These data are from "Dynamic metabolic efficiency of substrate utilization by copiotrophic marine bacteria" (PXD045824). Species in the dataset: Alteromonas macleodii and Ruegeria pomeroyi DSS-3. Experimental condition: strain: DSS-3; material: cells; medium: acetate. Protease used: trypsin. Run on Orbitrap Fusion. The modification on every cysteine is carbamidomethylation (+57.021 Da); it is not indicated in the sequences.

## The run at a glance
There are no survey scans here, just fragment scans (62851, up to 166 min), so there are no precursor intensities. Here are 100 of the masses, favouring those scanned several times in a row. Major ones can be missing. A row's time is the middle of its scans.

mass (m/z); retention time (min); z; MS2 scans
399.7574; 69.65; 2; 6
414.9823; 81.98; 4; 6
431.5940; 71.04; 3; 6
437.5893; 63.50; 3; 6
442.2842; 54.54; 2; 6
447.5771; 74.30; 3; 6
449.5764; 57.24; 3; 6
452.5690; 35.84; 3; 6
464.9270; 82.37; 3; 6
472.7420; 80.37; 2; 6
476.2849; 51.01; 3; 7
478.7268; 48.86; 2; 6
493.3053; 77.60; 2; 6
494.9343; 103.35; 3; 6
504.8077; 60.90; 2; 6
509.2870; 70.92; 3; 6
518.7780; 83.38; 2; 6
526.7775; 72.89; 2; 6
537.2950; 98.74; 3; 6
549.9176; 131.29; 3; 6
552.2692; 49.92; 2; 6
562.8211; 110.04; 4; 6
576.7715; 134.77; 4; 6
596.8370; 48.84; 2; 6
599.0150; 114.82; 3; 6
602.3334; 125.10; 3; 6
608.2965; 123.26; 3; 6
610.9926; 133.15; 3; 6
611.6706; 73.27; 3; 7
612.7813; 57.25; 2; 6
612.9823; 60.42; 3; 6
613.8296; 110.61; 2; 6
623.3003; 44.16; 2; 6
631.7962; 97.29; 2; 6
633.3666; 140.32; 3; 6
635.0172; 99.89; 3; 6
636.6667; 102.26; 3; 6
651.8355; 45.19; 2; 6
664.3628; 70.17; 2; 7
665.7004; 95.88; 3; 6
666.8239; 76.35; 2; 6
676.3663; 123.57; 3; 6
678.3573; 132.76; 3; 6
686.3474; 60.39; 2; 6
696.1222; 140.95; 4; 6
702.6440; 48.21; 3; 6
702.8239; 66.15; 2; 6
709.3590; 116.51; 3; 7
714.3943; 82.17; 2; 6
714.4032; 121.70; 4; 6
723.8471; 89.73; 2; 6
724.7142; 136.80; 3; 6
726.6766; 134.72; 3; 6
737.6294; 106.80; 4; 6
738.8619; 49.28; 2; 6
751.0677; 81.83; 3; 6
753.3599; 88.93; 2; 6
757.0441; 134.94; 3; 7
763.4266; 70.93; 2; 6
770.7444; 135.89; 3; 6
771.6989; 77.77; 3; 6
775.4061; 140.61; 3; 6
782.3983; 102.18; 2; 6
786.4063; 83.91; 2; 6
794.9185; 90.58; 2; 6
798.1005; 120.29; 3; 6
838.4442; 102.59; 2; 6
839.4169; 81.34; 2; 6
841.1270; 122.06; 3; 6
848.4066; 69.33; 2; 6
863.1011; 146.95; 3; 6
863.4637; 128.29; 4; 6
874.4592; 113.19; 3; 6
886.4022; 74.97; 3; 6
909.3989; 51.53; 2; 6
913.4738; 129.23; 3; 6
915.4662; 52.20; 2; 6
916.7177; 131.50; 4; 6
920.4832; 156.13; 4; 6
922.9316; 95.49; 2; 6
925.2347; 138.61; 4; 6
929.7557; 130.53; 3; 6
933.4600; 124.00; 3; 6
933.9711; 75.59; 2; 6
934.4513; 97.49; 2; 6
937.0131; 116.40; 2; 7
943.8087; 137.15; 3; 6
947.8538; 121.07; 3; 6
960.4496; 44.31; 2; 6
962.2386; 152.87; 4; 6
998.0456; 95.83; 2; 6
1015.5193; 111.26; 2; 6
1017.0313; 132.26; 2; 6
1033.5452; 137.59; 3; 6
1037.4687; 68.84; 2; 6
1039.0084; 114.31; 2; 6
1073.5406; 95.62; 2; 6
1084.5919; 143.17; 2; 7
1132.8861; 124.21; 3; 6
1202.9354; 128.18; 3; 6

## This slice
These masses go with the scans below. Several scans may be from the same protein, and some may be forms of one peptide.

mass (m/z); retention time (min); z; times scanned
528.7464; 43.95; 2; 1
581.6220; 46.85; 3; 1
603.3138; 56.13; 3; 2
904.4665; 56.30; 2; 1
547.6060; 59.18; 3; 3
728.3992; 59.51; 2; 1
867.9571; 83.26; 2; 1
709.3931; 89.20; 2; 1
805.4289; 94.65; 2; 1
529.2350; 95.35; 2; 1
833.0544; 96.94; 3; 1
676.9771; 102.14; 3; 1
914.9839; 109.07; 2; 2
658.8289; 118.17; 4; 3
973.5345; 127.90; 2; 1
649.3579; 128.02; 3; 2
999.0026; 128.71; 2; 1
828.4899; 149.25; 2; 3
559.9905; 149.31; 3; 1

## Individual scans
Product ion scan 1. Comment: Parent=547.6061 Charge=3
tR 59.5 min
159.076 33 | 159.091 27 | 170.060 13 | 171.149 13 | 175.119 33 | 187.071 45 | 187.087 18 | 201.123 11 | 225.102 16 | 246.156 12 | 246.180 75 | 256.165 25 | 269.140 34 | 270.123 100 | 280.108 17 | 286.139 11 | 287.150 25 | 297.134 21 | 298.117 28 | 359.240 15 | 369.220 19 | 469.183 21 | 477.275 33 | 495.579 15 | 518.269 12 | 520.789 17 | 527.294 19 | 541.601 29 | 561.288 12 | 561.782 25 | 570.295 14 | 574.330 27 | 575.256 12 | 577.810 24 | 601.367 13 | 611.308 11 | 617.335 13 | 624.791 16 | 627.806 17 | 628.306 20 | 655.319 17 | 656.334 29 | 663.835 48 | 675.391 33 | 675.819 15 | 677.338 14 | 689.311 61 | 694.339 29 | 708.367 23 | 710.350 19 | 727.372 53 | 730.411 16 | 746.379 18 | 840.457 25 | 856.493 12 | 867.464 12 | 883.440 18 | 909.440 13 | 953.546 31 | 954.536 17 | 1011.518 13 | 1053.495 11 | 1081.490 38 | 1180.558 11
Peak annotations: y2 +VK (246.180), y7 (856.493), y8 +P (953.546), y8²⁺ (477.275), y9²⁺ +S (520.789), y10²⁺ +N (577.810), y12²⁺ +GD (663.835), y12-NH3²⁺ (655.319), b2-H2O (297.134), b2-NH3 (298.117), b4-H2O (469.183), b10-H2O²⁺ (575.256), b11-H2O²⁺ (624.791), b12-H2O²⁺ (689.311), a2 (287.150), parent-H2O³⁺ (541.601), internal-PPREVE (708.367), immonium W (159.091)
Sequence: QWGDNSPPREVEVK (0.90)
Source protein: Glutamate racemase (murI, Q5LS93)
Probable second peptide in the scan: GEVVDQGSHEELLAR, 3+, precursor 546.94. Ions: y1 (175.119), b2 (187.071), y2 (246.156), b3 (286.139), y3 (359.240), y5 (601.367), y6 (730.411), y7 (867.464), y9 (1011.518)

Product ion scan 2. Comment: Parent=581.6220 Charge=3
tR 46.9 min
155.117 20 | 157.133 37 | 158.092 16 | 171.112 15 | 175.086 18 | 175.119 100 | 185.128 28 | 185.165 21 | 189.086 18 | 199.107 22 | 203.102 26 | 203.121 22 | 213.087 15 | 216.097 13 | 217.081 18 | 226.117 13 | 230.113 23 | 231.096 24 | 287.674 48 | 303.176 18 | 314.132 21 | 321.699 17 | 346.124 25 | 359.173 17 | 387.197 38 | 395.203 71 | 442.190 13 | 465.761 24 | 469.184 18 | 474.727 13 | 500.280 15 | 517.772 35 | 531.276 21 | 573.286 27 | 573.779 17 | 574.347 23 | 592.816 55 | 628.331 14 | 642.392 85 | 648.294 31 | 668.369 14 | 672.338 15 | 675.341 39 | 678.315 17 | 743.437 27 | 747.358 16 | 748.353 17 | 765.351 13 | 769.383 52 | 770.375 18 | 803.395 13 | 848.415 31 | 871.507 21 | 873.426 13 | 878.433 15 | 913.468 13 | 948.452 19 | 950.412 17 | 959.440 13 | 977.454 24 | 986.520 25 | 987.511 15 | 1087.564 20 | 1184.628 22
Peak annotations: no ion series assigned
Sequence: unidentified

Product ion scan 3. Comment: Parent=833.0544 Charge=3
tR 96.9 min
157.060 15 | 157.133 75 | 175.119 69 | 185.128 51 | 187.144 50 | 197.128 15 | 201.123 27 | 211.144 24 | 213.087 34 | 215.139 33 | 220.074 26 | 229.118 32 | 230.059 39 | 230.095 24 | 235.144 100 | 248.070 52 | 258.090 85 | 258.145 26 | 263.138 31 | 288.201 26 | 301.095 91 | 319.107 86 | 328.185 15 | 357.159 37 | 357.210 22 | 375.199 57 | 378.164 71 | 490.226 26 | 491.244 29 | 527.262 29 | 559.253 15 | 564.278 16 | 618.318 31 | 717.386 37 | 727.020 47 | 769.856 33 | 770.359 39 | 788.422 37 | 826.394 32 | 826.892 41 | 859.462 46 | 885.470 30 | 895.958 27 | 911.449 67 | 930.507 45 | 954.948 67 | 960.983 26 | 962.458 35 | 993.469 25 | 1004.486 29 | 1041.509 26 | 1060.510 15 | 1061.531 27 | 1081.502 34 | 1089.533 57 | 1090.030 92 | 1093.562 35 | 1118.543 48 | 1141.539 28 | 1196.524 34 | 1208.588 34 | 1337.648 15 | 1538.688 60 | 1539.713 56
Peak annotations: y1 +R (175.119), y3 +AE (375.199), y4 +D (490.226), y5 +K (618.318), y6 +V (717.386), y7 +A (788.422), y8 +A (859.462), y9 +A (930.507), y10 +Y (1093.562), y11 +D (1208.588), y14 +SDQ (1538.688), y14²⁺ (769.856), y15²⁺ +I (826.394), y17²⁺ +GL (911.449), y18²⁺ +V (960.983), y20²⁺ +PC (1089.533), b2 +CS (248.070), b3 +A (319.107), b2-H2O (230.059), b3-H2O (301.095), a2 (220.074), internal-PCV (357.159), internal-PCVGL (527.262), y14²⁺ iso1 (770.359), y15²⁺ iso1 (826.892), y20²⁺ iso1 (1090.030)
Sequence: CSAPCVGLISDQDYAAAVKDAER with an M+1 precursor (0.99)
Source protein: UvrABC system protein C (uvrC, Q5LMC7)

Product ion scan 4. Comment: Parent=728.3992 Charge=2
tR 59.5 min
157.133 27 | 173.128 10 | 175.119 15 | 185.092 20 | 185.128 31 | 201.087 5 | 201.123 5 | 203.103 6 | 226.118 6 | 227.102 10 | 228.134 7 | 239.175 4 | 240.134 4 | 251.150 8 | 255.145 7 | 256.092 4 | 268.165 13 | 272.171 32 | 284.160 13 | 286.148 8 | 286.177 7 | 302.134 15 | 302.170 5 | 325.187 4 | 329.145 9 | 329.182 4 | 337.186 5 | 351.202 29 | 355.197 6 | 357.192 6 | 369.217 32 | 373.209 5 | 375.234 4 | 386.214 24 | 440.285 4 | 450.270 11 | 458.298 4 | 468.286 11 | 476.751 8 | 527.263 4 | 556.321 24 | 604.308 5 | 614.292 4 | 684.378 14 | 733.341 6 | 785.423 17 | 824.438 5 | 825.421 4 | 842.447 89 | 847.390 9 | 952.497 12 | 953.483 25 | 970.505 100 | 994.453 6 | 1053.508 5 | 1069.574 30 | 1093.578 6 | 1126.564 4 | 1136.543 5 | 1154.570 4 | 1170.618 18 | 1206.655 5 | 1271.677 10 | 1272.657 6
Peak annotations: y1 +R (175.119), y2 +P (272.171), y3 +N (386.214), y5 +GI (556.321), y6 +Q (684.378), y7 +T (785.423), y8 +G (842.447), y9 +Q (970.505), y10 +V (1069.574), y11 +T (1170.618), y12 +T (1271.677), b2 +AL (185.128), b3 +T (286.177), y2-NH3 (255.145), y8-H2O (824.438), y8-NH3 (825.421), y9-H2O (952.497), y9-NH3 (953.483), y9-H2O²⁺ (476.751), b3-H2O (268.165), b4-H2O (369.217), b5-H2O (468.286), a2 (157.133), internal-TV-CO (173.128), internal-TT-H2O (185.092), internal-TV (201.123), internal-TT (203.103), internal-VQ (228.134), internal-TTV-H2O (284.160), internal-TTV (302.170), internal-INP (325.187), internal-TVQ (329.182)
Sequence: ALTTVQGTQGINPR (0.99)
Source protein: UvrABC system protein C (uvrC, Q5LMC7)

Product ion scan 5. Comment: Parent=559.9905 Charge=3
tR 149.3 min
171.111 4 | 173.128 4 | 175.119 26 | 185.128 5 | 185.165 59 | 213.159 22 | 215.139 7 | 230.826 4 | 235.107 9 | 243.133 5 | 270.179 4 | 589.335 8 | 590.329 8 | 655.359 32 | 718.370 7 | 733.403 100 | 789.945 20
Peak annotations: y1 +R (175.119), y5 (589.335), y11²⁺ (655.359), y13²⁺ +GV (733.403), y14²⁺ +L (789.945), b2 +VL (213.159), b3 +G (270.179), a2 (185.165), internal-LG (171.111), internal-AL (185.128), internal-LT (215.139)
Sequence: VLGVFVPLIEALTER and a sodium ion in place of a proton (+21.982 Da), position not fixed by the fragments (0.40) / something else (0.60)
Source protein: Glutamate racemase (murI, Q5LS93), if the peptide is right

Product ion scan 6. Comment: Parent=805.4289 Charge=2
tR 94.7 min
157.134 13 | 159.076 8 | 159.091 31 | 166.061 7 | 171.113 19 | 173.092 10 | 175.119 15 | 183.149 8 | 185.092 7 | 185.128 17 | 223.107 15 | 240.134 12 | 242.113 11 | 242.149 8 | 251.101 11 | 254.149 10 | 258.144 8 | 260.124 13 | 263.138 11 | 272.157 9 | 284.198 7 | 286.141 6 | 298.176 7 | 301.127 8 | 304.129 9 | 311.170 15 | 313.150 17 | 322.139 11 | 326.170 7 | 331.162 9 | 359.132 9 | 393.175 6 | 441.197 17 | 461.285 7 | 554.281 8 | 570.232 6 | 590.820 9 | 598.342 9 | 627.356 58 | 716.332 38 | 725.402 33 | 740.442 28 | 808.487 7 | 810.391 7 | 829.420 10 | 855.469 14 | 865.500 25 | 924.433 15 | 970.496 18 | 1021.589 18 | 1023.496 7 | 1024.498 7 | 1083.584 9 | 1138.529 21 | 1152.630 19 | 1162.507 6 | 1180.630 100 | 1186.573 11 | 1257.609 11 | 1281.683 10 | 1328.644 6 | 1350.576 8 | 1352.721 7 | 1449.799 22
Peak annotations: y1 +R (175.119), y7 (627.356), y8 +I (740.442), y9 +D (855.469), y10 +D (970.496), y11 +L (1083.584), y12 +P (1180.630), y12²⁺ (590.820), y13 +T (1281.683), y14 +A (1352.721), b2 +AV (171.113), b3 +S (258.144), b3-H2O (240.134), b4-H2O (311.170), internal-SAT-H2O (242.113), internal-PGV (254.149), internal-SAT (260.124), internal-PLD (326.170), internal-PLDD (441.197), internal-PLDDI (554.281)
Sequence: AVSATPLDDIPGVGAAR (0.99)
Source protein: UvrABC system protein C (uvrC, Q5LMC7)
Probable second peptide in the scan: IASYATAGLDPSIMGVGPIHASRK, 3+, precursor 804.76. Ions: b2 (185.128), y4 (461.285), y5 (598.342), y8 (865.500), y10 (1021.589), y11 (1152.630), y14 (1449.799)

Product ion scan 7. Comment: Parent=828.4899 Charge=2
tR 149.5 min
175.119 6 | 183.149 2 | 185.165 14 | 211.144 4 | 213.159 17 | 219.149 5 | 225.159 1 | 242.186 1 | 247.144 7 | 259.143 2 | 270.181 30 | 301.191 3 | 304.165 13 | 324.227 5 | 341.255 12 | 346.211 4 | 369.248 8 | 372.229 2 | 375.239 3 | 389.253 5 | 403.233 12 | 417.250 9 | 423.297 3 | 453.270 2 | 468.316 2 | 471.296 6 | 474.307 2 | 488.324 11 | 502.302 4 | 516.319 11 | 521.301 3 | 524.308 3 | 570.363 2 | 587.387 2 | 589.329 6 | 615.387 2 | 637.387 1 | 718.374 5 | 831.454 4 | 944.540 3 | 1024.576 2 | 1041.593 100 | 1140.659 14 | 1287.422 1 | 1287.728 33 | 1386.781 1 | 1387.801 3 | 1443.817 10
Peak annotations: y1 +R (175.119), y2 +E (304.165), y5 +ALT (589.329), y6 +E (718.374), y7 +I (831.454), y8 +L (944.540), y9 +P (1041.593), y9²⁺ (521.301), y10 +V (1140.659), y11 +F (1287.728), y13 +GV (1443.817), b2 +VL (213.159), b3 +G (270.181), b4 +V (369.248), b5 +F (516.319), b6 +V (615.387), y9-NH3 (1024.576), a2 (185.165), a3 (242.186), a4 (341.255), a5 (488.324), a6 (587.387), internal-PL-CO (183.149), internal-PL (211.144), internal-VF-CO (219.149), internal-VF (247.144), internal-PLI (324.227), internal-VFV (346.211), internal-GVFV (403.233), internal-LGVF (417.250), internal-VPLI (423.297), internal-PLIE (453.270), internal-PLIEA (524.308), internal-PLIEAL (637.387)
Sequence: VLGVFVPLIEALTER (0.99)
Source protein: Glutamate racemase (murI, Q5LS93)

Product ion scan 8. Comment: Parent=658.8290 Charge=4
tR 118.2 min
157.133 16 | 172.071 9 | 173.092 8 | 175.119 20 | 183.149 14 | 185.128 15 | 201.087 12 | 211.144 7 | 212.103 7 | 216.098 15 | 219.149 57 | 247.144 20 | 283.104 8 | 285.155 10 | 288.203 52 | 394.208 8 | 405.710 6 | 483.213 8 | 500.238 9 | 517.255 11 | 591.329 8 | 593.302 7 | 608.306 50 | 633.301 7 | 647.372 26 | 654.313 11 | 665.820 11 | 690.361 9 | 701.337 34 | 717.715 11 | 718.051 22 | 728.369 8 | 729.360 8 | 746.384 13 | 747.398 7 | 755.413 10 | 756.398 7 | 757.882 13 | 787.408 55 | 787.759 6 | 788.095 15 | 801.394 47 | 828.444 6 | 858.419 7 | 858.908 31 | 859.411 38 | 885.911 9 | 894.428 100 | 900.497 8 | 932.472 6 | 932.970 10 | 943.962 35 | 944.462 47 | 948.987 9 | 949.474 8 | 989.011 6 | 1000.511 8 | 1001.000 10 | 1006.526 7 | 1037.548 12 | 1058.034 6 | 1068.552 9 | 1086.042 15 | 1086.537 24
Peak annotations: y1 +R (175.119), y4 +PNM (517.255), y5 +H (654.313), y6²⁺ +R (405.710), y9²⁺ +YLE (608.306), y10²⁺ +D (665.820), y11²⁺ +A (701.337), y12²⁺ +L (757.882), y13²⁺ +S (801.394), y14²⁺ +D (858.908), y15²⁺ +A (894.428), y16²⁺ +V (943.962), y17²⁺ +L (1000.511), y19²⁺ +GN (1086.042), b2 +VF (247.144), b6 (633.301), b7 +L (746.384), y15-NH3²⁺ (885.911), b7-H2O (728.369), b7-NH3 (729.360), a2 (219.149), internal-GN (172.071), internal-PN (212.103), internal-SQ (216.098), internal-GNL (285.155), y14²⁺ iso1 (859.411), y16²⁺ iso1 (944.462), y19²⁺ iso1 (1086.537)
Sequence: VFSQGNLVADSLADYLERHPNMR (0.99)
Source protein: Glutamate racemase (murI, Q5LS93)
Probable second peptide in the scan: ALLAEAGLPNGFETTLHLPPPSYAR, 4+, precursor 659.60. Ions: b2 (185.128), y5 (593.302), y6 (690.361), y7 (787.408), y8 (900.497), y9 (1037.548)

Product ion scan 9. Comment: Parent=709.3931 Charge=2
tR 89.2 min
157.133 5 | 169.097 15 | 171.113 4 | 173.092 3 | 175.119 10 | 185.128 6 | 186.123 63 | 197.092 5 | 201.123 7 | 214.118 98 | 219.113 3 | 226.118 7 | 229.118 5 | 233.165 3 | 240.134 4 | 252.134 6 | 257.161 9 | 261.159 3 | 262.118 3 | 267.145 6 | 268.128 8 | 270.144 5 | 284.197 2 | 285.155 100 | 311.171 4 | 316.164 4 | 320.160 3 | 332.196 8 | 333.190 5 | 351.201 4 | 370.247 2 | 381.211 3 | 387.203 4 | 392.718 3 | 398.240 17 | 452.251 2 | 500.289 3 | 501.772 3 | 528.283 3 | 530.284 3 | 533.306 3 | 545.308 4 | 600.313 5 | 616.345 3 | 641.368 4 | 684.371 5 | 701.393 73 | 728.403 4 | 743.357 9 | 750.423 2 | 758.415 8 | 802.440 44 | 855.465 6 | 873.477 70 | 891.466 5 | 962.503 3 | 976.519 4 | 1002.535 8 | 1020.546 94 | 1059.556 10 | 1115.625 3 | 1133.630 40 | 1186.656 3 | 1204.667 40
Peak annotations: y1 +R (175.119), y3 +AS (333.190), y5 +TV (533.306), y7 +PA (701.393), y7²⁺ (351.201), y8 +T (802.440), y9 +A (873.477), y10 +F (1020.546), y11 +L (1133.630), y12 +A (1204.667), b2 +NV (214.118), b3 +A (285.155), b4 +L (398.240), b5 +F (545.308), b6 +A (616.345), y3-NH3 (316.164), y7-NH3 (684.371), y8-H2O²⁺ (392.718), y9-H2O (855.465), y10-H2O (1002.535), y10-H2O²⁺ (501.772), y11-H2O (1115.625), y12-H2O (1186.656), b2-NH3 (197.092), b3-H2O (267.145), b3-NH3 (268.128), b4-NH3 (381.211), b5-NH3 (528.283), a2 (186.123), a3 (257.161), a4 (370.247), internal-AL-CO (157.133), internal-PA (169.097), internal-VA (171.113), internal-AT (173.092), internal-AL (185.128), internal-TV (201.123), internal-FA (219.113), internal-LF-CO (233.165), internal-ATP-H2O (252.134), internal-LF (261.159), internal-ATP (270.144), internal-VAL (284.197), internal-FAT (320.160), internal-ALF (332.196)
Sequence: NVALFATPATVASR (0.99)
Source protein: Glutamate racemase (murI, Q5LS93)

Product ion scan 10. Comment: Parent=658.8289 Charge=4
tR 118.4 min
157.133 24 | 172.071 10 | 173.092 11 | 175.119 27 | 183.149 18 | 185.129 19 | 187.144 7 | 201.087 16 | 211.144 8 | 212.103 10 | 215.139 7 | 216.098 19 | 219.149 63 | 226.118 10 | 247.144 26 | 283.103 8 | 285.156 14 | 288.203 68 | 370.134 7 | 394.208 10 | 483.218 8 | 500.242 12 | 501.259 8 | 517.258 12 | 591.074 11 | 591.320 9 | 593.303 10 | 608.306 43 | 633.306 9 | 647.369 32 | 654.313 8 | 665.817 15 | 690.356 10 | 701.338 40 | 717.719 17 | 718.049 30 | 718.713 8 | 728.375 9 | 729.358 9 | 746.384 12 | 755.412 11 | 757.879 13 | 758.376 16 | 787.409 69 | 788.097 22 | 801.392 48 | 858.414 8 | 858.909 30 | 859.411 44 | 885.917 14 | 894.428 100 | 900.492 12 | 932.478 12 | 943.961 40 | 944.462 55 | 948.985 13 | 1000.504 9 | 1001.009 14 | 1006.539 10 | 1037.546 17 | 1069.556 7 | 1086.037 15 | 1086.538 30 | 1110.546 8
Same precursor as scan 8 and at about the same time. Recurring here: scan 8's y11²⁺, y12²⁺, y13²⁺, y14²⁺, y15²⁺, y16²⁺, y17²⁺ and y19²⁺.
Peak annotations: y1 +R (175.119), y4 +PNM (517.258), y5 +H (654.313), y9²⁺ (608.306), y10²⁺ +D (665.817), y11²⁺ +A (701.338), y12²⁺ +L (757.879), y13²⁺ +S (801.392), y14²⁺ +D (858.909), y15²⁺ +A (894.428), y16²⁺ +V (943.961), y17²⁺ +L (1000.504), y19²⁺ +GN (1086.037), b2 +VF (247.144), b7 (746.384), y15-NH3²⁺ (885.917), b7-H2O (728.375), b7-NH3 (729.358), a2 (219.149), internal-GN (172.071), internal-PN (212.103), internal-SQ (216.098), internal-GNL (285.156), y12²⁺ iso1 (758.376), y14²⁺ iso1 (859.411), y16²⁺ iso1 (944.462), y17²⁺ iso1 (1001.009), y19²⁺ iso1 (1086.538)
Sequence: VFSQGNLVADSLADYLERHPNMR (0.99)
Source protein: Glutamate racemase (murI, Q5LS93)
Probable second peptide in the scan: ALLAEAGLPNGFETTLHLPPPSYAR, 4+, precursor 659.60. Ions: b2 (185.129), y5 (593.303), y6 (690.356), y7 (787.409), y8 (900.492), y9 (1037.546)

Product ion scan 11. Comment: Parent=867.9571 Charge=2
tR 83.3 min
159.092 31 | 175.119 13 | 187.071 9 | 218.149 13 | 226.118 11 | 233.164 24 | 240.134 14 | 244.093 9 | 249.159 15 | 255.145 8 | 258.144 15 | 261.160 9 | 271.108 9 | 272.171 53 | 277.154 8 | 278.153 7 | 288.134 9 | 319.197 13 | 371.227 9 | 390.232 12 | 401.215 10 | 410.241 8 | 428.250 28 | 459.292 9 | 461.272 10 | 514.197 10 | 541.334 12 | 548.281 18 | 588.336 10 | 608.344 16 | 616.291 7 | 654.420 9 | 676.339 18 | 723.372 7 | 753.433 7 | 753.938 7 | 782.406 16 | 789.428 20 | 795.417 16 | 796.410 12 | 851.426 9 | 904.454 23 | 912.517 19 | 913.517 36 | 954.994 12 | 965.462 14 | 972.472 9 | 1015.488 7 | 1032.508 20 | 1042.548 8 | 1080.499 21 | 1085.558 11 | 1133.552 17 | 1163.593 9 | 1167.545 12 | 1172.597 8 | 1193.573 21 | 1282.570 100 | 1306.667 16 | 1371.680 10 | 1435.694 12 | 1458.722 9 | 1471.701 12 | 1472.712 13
Peak annotations: no ion series assigned
Sequence: no confident match
Part of the spectrum fits: AVKELLDNGADFAATAK, 2+, precursor 867.45. Ions: y2 (218.149), y3 (319.197), y4 (390.232), b4 (428.250), y5 (461.272), b5 (541.334), y6 (608.344), b6 (654.420), y7 (723.372), y9 (851.426), y11 (1080.499), y12 (1193.573), y13 (1306.667)

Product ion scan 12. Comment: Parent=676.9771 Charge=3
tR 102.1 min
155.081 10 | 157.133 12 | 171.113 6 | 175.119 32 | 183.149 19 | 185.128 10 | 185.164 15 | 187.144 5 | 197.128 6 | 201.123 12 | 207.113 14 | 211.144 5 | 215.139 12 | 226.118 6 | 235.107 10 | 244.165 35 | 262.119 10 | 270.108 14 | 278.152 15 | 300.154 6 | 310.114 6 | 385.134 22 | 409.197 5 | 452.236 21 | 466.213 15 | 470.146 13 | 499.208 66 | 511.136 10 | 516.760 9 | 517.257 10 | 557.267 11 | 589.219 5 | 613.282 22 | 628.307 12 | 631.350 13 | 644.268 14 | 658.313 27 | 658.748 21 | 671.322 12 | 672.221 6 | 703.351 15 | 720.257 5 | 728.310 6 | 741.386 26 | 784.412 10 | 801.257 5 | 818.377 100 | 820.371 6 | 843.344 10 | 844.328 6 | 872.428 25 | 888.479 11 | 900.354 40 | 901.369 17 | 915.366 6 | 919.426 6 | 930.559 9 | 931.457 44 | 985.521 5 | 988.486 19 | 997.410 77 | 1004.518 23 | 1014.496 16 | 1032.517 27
Peak annotations: y2 +MK (278.152), y3 +M (409.197), y4 +G (466.213), y5 +F (613.282), y6 +D (728.310), y7 +D (843.344), y8 +G (900.354), y9 +P (997.410), y9²⁺ (499.208), b2 +FN (262.119), b6 (703.351), b7 +D (818.377), b8 +L (931.457), b9 +T (1032.517), b9²⁺ (516.760), b9-H2O (1014.496), a9 (1004.518), internal-PG (155.081), internal-LT-CO (187.144), internal-LT-H2O (197.128), internal-LT (215.139), internal-PGD (270.108), internal-PGDD (385.134), b9²⁺ iso1 (517.257)
Sequence: FNIRGDDLTPGDDFGMMK (0.99)
Source protein: UvrABC system protein C (uvrC, Q5LMC7)

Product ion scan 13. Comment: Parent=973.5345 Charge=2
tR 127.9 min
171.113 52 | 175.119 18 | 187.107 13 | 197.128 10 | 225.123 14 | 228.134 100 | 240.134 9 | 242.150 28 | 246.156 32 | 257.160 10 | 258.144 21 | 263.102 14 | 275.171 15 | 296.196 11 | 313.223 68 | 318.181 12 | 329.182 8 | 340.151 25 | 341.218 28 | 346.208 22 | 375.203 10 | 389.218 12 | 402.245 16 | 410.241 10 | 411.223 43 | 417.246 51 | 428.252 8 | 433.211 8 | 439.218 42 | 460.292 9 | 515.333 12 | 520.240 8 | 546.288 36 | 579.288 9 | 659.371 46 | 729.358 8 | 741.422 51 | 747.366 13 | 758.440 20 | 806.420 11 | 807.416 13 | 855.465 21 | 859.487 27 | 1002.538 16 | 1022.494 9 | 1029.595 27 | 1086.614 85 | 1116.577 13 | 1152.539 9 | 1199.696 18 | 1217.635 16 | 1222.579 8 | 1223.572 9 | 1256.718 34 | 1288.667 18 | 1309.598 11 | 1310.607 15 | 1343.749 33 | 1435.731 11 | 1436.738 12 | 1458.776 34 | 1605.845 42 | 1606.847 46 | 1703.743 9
Peak annotations: y2 +QK (275.171), y3 +A (346.208), y4 +A (417.246), y5 +E (546.288), y6 +L (659.371), y7 +V (758.440), y8 +T (859.487), y10 +GL (1029.595), y11 +G (1086.614), y12 +L (1199.696), y13 +G (1256.718), y14 +S (1343.749), y15 +D (1458.776), y16 +F (1605.845), b2 +AV (171.113), b3 +G (228.134), b4 +I (341.218), b8 (747.366), y2-H2O (257.160), y2-NH3 (258.144), y3-NH3 (329.182), b8-H2O (729.358), a4 (313.223), internal-FD (263.102), internal-GIF (318.181), internal-GIFD (433.211), y16 iso1 (1606.847)
Sequence: AVGIFDSGLGGLTVLEAAQK (0.99)
Source protein: Glutamate racemase (murI, Q5LS93)
Probable second peptide in the scan: LQFDMSAETDAGVAFDAR, 2+, precursor 972.44. Ions: y1 (175.119), b2 (242.150), y2 (246.156), b3 (389.218), y5 (579.288), y8 (806.420), y10 (1022.494), y13 (1309.598)

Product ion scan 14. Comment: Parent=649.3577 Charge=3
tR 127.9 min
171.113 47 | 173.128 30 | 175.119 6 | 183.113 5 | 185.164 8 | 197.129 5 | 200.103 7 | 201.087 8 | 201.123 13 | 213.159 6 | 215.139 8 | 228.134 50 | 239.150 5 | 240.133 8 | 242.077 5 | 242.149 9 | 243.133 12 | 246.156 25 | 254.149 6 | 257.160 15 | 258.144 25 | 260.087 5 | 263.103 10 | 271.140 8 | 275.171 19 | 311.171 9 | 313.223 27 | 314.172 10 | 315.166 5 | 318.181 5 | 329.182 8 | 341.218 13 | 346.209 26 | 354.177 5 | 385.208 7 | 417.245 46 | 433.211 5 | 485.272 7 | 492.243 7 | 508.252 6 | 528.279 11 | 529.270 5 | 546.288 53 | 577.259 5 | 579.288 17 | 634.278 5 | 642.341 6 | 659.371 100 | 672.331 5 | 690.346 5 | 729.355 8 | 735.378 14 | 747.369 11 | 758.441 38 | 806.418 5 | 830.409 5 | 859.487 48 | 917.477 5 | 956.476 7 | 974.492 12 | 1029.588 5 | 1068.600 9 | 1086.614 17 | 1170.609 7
Same neutral mass as scan 13, in a different charge state and at about the same time. Shared peaks include that scan's y3, y4, y5, y6, y7, y8, y10 and y11.
Peak annotations: y2 +QK (275.171), y3 +A (346.209), y4 +A (417.245), y5 +E (546.288), y6 +L (659.371), y7 +V (758.441), y8 +T (859.487), y10 +GL (1029.588), y11 +G (1086.614), b2 +AV (171.113), b3 +G (228.134), b4 +I (341.218), b7 +FDS (690.346), b8 +G (747.369), b10 +LG (917.477), b11 +G (974.492), y2-H2O (257.160), y2-NH3 (258.144), y3-NH3 (329.182), y5-H2O (528.279), y6-NH3 (642.341), y11-H2O (1068.600), b7-H2O (672.331), b8-H2O (729.355), b11-H2O (956.476), b13-H2O (1170.609), a4 (313.223), internal-TV-CO (173.128), internal-TV-H2O (183.113), internal-VL-CO (185.164), internal-LT-H2O (197.129), internal-AQ (200.103), internal-EA (201.087), internal-TV (201.123), internal-VL (213.159), internal-LT (215.139), internal-DSG-H2O (242.077), internal-LE (243.133), internal-DSG (260.087), internal-FD (263.103), internal-AAQ (271.140), internal-LEA (314.172), internal-SGLG (315.166), internal-GIF (318.181), internal-LEAA (385.208), internal-GIFD (433.211)
Sequence: AVGIFDSGLGGLTVLEAAQK (0.99)
Source protein: Glutamate racemase (murI, Q5LS93)
Probable second peptide in the scan: LQFDMSAETDAGVAFDAR, 3+, precursor 648.63. Ions: y1 (175.119), b2 (242.149), y2 (246.156), y4 (508.252), y5 (579.288), y7 (735.378), y8 (806.418)

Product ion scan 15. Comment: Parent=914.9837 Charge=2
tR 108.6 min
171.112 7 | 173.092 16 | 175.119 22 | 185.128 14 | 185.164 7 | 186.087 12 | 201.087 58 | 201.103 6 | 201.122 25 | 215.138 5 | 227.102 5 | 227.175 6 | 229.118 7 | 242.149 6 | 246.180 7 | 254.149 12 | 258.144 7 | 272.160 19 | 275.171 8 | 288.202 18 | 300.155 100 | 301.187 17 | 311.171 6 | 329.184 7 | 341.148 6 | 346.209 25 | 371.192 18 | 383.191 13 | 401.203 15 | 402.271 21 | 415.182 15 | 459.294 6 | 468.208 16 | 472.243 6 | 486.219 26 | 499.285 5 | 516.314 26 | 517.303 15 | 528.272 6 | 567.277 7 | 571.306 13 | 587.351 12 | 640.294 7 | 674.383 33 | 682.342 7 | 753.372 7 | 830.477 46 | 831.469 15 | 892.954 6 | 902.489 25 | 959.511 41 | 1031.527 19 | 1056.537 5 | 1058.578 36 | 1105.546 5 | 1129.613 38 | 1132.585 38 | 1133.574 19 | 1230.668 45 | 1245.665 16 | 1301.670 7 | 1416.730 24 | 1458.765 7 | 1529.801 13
Peak annotations: y2 +QK (275.171), y3 +A (346.209), y4 +L (459.294), y5 +G (516.314), y6 +A (587.351), y7 +S (674.383), y9 +GV (830.477), y10 +E (959.511), y11 +V (1058.578), y12 +A (1129.613), y13 +T (1230.668), y15 +DL (1458.765), y16 +A (1529.801), b3 +ADL (300.155), b4 +A (371.192), b5 +D (486.219), y2-NH3 (258.144), y3-NH3 (329.184), y5-NH3 (499.285), b5-H2O (468.208), b7-H2O (682.342), b8-H2O (753.372), a3 (272.160), internal-AV (171.112), internal-TA (173.092), internal-LA (185.128), internal-DL-CO (201.122), internal-LT (215.138), internal-DL (229.118), internal-AGL (242.149), internal-ADLT (401.203), internal-DLAD (415.182)
Sequence: ADLADLTAVEGVSAGLAQK (0.99)
Source protein: UvrABC system protein C (uvrC, Q5LMC7)

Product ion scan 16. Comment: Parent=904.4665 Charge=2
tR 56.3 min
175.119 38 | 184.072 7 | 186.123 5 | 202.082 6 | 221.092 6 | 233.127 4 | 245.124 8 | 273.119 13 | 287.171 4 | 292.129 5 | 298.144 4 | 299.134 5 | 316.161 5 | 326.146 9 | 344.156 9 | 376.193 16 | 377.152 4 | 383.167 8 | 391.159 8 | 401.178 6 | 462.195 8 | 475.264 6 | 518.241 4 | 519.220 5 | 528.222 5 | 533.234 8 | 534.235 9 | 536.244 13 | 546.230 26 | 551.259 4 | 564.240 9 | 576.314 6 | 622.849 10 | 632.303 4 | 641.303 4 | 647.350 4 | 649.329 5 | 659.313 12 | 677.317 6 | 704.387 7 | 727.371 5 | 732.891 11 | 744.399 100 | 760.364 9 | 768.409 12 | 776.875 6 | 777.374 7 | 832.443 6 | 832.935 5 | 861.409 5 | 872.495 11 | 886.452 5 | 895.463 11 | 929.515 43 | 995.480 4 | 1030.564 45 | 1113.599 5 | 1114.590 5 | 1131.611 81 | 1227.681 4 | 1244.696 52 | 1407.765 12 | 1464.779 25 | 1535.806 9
Peak annotations: y1 +R (175.119), y3 +SN (376.193), y4 +V (475.264), y5 +T (576.314), y6 +A (647.350), y7 +P (744.399), y8 +K (872.495), y9 +G (929.515), y10 +T (1030.564), y11 +T (1131.611), y12 +L (1244.696), y12²⁺ (622.849), y13 +Y (1407.765), y13²⁺ (704.387), y14 +G (1464.779), y14²⁺ (732.891), y15 +A (1535.806), y15²⁺ (768.409), y17²⁺ +GA (832.443), b3 +GSG (202.082), b4 +A (273.119), b5 +A (344.156), b6 +G (401.178), b7 +Y (564.240), b8 +L (677.317), y7-NH3 (727.371), y11-H2O (1113.599), y11-NH3 (1114.590), y12-NH3 (1227.681), b3-H2O (184.072), b5-H2O (326.146), b6-H2O (383.167), b7-H2O (546.230), b8-H2O (659.313), b9-H2O (760.364), b10-H2O (861.409), a4 (245.124), a5 (316.161), a7 (536.244), a8 (649.329), parent-H2O²⁺ (895.463), internal-GK (186.123), internal-GY (221.092), internal-TGK (287.171), internal-AGY (292.129)
Sequence: GSGAAGYLTTGKPATVSNR (0.99)
Source protein: Glutamate racemase (murI, Q5LS93)

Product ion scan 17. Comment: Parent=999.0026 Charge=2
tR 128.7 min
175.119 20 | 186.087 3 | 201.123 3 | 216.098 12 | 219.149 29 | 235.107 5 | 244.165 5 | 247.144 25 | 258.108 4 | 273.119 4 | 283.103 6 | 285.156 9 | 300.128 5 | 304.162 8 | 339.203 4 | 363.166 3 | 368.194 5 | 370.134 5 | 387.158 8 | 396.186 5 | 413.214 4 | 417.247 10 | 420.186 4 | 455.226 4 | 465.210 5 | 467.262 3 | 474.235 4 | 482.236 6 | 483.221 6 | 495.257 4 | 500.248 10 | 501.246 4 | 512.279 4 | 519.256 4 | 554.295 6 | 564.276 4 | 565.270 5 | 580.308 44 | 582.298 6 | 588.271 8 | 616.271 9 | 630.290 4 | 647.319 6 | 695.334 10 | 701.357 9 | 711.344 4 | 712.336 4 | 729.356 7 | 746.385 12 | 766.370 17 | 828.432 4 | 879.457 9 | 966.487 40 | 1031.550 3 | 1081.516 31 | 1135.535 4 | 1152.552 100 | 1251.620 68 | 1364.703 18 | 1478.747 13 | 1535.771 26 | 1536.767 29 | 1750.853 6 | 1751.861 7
Relative to scan 10, the neutral mass is about 635.30 Da lighter. The peaks in common include that scan's b2, b7 and y1.
Peak annotations: y1 +R (175.119), y2 +E (304.162), y3 +L (417.247), y4 +Y (580.308), y5 +D (695.334), y6 +A (766.370), y7 +L (879.457), y8 +S (966.487), y9 +D (1081.516), y10 +A (1152.552), y11 +V (1251.620), y12 +L (1364.703), y13 +N (1478.747), y14 +G (1535.771), y16 +SQ (1750.853), b2 +VF (247.144), b5 +SQG (519.256), b7 +NL (746.385), y10-NH3 (1135.535), b5-H2O (501.246), b6-NH3 (616.271), b7-NH3 (729.356), b8-NH3 (828.432), a2 (219.149), internal-QG (186.087), internal-SL (201.123), internal-SQ (216.098), internal-FS (235.107), internal-SQG (273.119), internal-GNL (285.156), internal-QGN (300.128), internal-FSQ (363.166), internal-QGNL (413.214), internal-FSQG (420.186), y14 iso1 (1536.767), y16 iso1 (1751.861)
Sequence: VFSQGNLVADSLADYLER (0.99)
Source protein: Glutamate racemase (murI, Q5LS93)

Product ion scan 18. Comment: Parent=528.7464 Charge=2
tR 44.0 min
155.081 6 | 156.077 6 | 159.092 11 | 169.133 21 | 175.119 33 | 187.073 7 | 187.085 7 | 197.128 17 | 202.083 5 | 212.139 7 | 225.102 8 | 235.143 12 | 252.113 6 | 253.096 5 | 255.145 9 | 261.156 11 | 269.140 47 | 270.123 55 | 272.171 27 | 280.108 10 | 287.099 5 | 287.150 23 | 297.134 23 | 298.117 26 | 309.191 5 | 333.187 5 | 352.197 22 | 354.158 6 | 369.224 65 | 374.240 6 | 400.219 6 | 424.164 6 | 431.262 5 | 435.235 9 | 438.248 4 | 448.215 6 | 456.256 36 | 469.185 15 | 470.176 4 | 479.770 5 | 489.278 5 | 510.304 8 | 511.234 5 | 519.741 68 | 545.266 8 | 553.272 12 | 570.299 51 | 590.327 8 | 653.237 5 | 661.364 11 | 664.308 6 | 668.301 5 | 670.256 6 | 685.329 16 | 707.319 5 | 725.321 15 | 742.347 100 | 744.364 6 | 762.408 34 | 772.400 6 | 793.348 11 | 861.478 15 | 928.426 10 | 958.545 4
Peak annotations: y1 +R (175.119), y2 +P (272.171), y3 +P (369.224), y4 +S (456.256), y5 +N (570.299), y6 +D (685.329), y7 +G (742.347), y8 +W (928.426), y2-NH3 (255.145), y3-NH3 (352.197), y4-H2O (438.248), y5-NH3 (553.272), y6-NH3 (668.301), y7-NH3 (725.321), b2-H2O (297.134), b2-NH3 (298.117), b3-H2O (354.158), b4-H2O (469.185), b6-H2O (670.256), a2 (287.150), parent-H2O²⁺ (519.741), internal-NS (202.083), internal-GDN (287.099), immonium W (159.092)
Sequence: QWGDNSPPR (0.99)
Source protein: Glutamate racemase (murI, Q5LS93)

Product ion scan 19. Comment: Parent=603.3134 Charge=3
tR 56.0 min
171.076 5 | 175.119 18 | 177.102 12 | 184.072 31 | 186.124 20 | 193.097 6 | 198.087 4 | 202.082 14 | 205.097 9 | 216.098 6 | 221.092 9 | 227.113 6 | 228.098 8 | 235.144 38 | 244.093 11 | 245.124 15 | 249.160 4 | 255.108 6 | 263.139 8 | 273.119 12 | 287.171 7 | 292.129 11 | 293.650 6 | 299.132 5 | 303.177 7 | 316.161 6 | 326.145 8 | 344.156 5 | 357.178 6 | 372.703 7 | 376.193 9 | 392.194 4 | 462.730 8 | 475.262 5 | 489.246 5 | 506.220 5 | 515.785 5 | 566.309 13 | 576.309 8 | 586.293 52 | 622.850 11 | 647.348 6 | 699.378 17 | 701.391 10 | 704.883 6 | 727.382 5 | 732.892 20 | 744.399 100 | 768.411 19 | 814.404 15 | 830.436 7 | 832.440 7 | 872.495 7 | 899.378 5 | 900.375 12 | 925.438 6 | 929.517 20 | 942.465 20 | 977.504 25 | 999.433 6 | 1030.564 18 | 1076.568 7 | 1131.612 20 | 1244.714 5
The same neutral mass as scan 16, at another charge and at about the same time. The peaks in common include scan 16's y8, y9, y10, y11, y12²⁺, y14²⁺, y15²⁺ and y17²⁺.
Peak annotations: y1 +R (175.119), y3 +SN (376.193), y4 +V (475.262), y5 +T (576.309), y6 +A (647.348), y7 +P (744.399), y7²⁺ (372.703), y8 +K (872.495), y9 +G (929.517), y10 +T (1030.564), y10²⁺ (515.785), y11 +T (1131.612), y11²⁺ (566.309), y12²⁺ +L (622.850), y14²⁺ +GY (732.892), y15²⁺ +A (768.411), y17²⁺ +GA (832.440), b3 +GSG (202.082), b4 +A (273.119), b5 +A (344.156), b3-H2O (184.072), b4-H2O (255.108), b5-H2O (326.145), a4 (245.124), a5 (316.161), internal-GK (186.124), internal-GY-CO (193.097), internal-SGA-H2O (198.087), internal-SGA (216.098), internal-GY (221.092), internal-TGK (287.171), internal-AGY (292.129)
Sequence: GSGAAGYLTTGKPATVSNR (0.99)
Source protein: Glutamate racemase (murI, Q5LS93)
Probable second peptide in the scan: KVFEVVEAQR, 2+, precursor 602.84. Ions: y2 (303.177), y6 (701.391), y7 (830.436), y8 (977.504), y9 (1076.568)

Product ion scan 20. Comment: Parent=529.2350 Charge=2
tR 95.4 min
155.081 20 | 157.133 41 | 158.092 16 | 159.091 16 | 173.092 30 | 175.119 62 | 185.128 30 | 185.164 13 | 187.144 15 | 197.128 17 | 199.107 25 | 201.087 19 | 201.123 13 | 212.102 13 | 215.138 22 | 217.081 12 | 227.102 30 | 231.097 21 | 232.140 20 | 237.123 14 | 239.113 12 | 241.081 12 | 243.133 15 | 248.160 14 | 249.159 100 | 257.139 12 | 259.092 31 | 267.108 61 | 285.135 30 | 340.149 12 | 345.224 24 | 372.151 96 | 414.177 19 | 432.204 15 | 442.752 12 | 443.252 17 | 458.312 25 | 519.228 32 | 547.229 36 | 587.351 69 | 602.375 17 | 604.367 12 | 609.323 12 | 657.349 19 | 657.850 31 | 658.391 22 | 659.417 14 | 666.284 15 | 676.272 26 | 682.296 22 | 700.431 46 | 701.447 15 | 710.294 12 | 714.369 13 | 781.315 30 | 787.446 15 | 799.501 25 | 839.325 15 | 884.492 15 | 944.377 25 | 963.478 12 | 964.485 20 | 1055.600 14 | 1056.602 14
Peak annotations: y3 +HES (372.151), y5 +FF (666.284), y6 +D (781.315), y7 +Y (944.377), y2-H2O (217.081), a2 (249.159), internal-FHE (414.177), internal-FFH (432.204), internal-DFFH (547.229)
Sequence: IYDFFHES (0.99)
Source protein: UvrABC system protein C (uvrC, Q5LMC7)

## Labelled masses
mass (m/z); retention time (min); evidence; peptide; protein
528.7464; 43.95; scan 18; QWGDNSPPR; murI
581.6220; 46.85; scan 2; no label; -
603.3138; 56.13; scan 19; GSGAAGYLTTGKPATVSNR; murI
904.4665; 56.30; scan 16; GSGAAGYLTTGKPATVSNR; murI
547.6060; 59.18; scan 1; QWGDNSPPREVEVK; murI
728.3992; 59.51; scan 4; ALTTVQGTQGINPR; uvrC
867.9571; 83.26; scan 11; no label; -
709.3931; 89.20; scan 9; NVALFATPATVASR; murI
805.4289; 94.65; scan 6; AVSATPLDDIPGVGAAR; uvrC
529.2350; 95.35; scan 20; IYDFFHES; uvrC
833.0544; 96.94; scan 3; CSAPCVGLISDQDYAAAVKDAER with an M+1 precursor; uvrC
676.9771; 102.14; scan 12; FNIRGDDLTPGDDFGMMK; uvrC
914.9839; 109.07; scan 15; ADLADLTAVEGVSAGLAQK; uvrC
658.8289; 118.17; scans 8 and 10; VFSQGNLVADSLADYLERHPNMR; murI
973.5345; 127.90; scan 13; AVGIFDSGLGGLTVLEAAQK; murI
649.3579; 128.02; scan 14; AVGIFDSGLGGLTVLEAAQK; murI
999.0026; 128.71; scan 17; VFSQGNLVADSLADYLER; murI
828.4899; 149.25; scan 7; VLGVFVPLIEALTER; murI
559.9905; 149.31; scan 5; VLGVFVPLIEALTER + a sodium ion in place of a proton (+21.982 Da) (site open) (only a guess); murI, if the peptide is right

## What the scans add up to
- Scans 1, 7, 8, 9, 10, 13, 14, 16, 17, 18 and 19: 8 peptides of Glutamate racemase (murI, Q5LS93). These scans cover residues 2-21, 92-134 and 214-255 of its 269 residues. Scan 5 may belong here too.
- Scans 3, 4, 6, 12, 15 and 20: 6 peptides of UvrABC system protein C (uvrC, Q5LMC7). These scans cover residues 186-208, 246-259, 437-454, 564-580 and 597-623 of its 623 residues.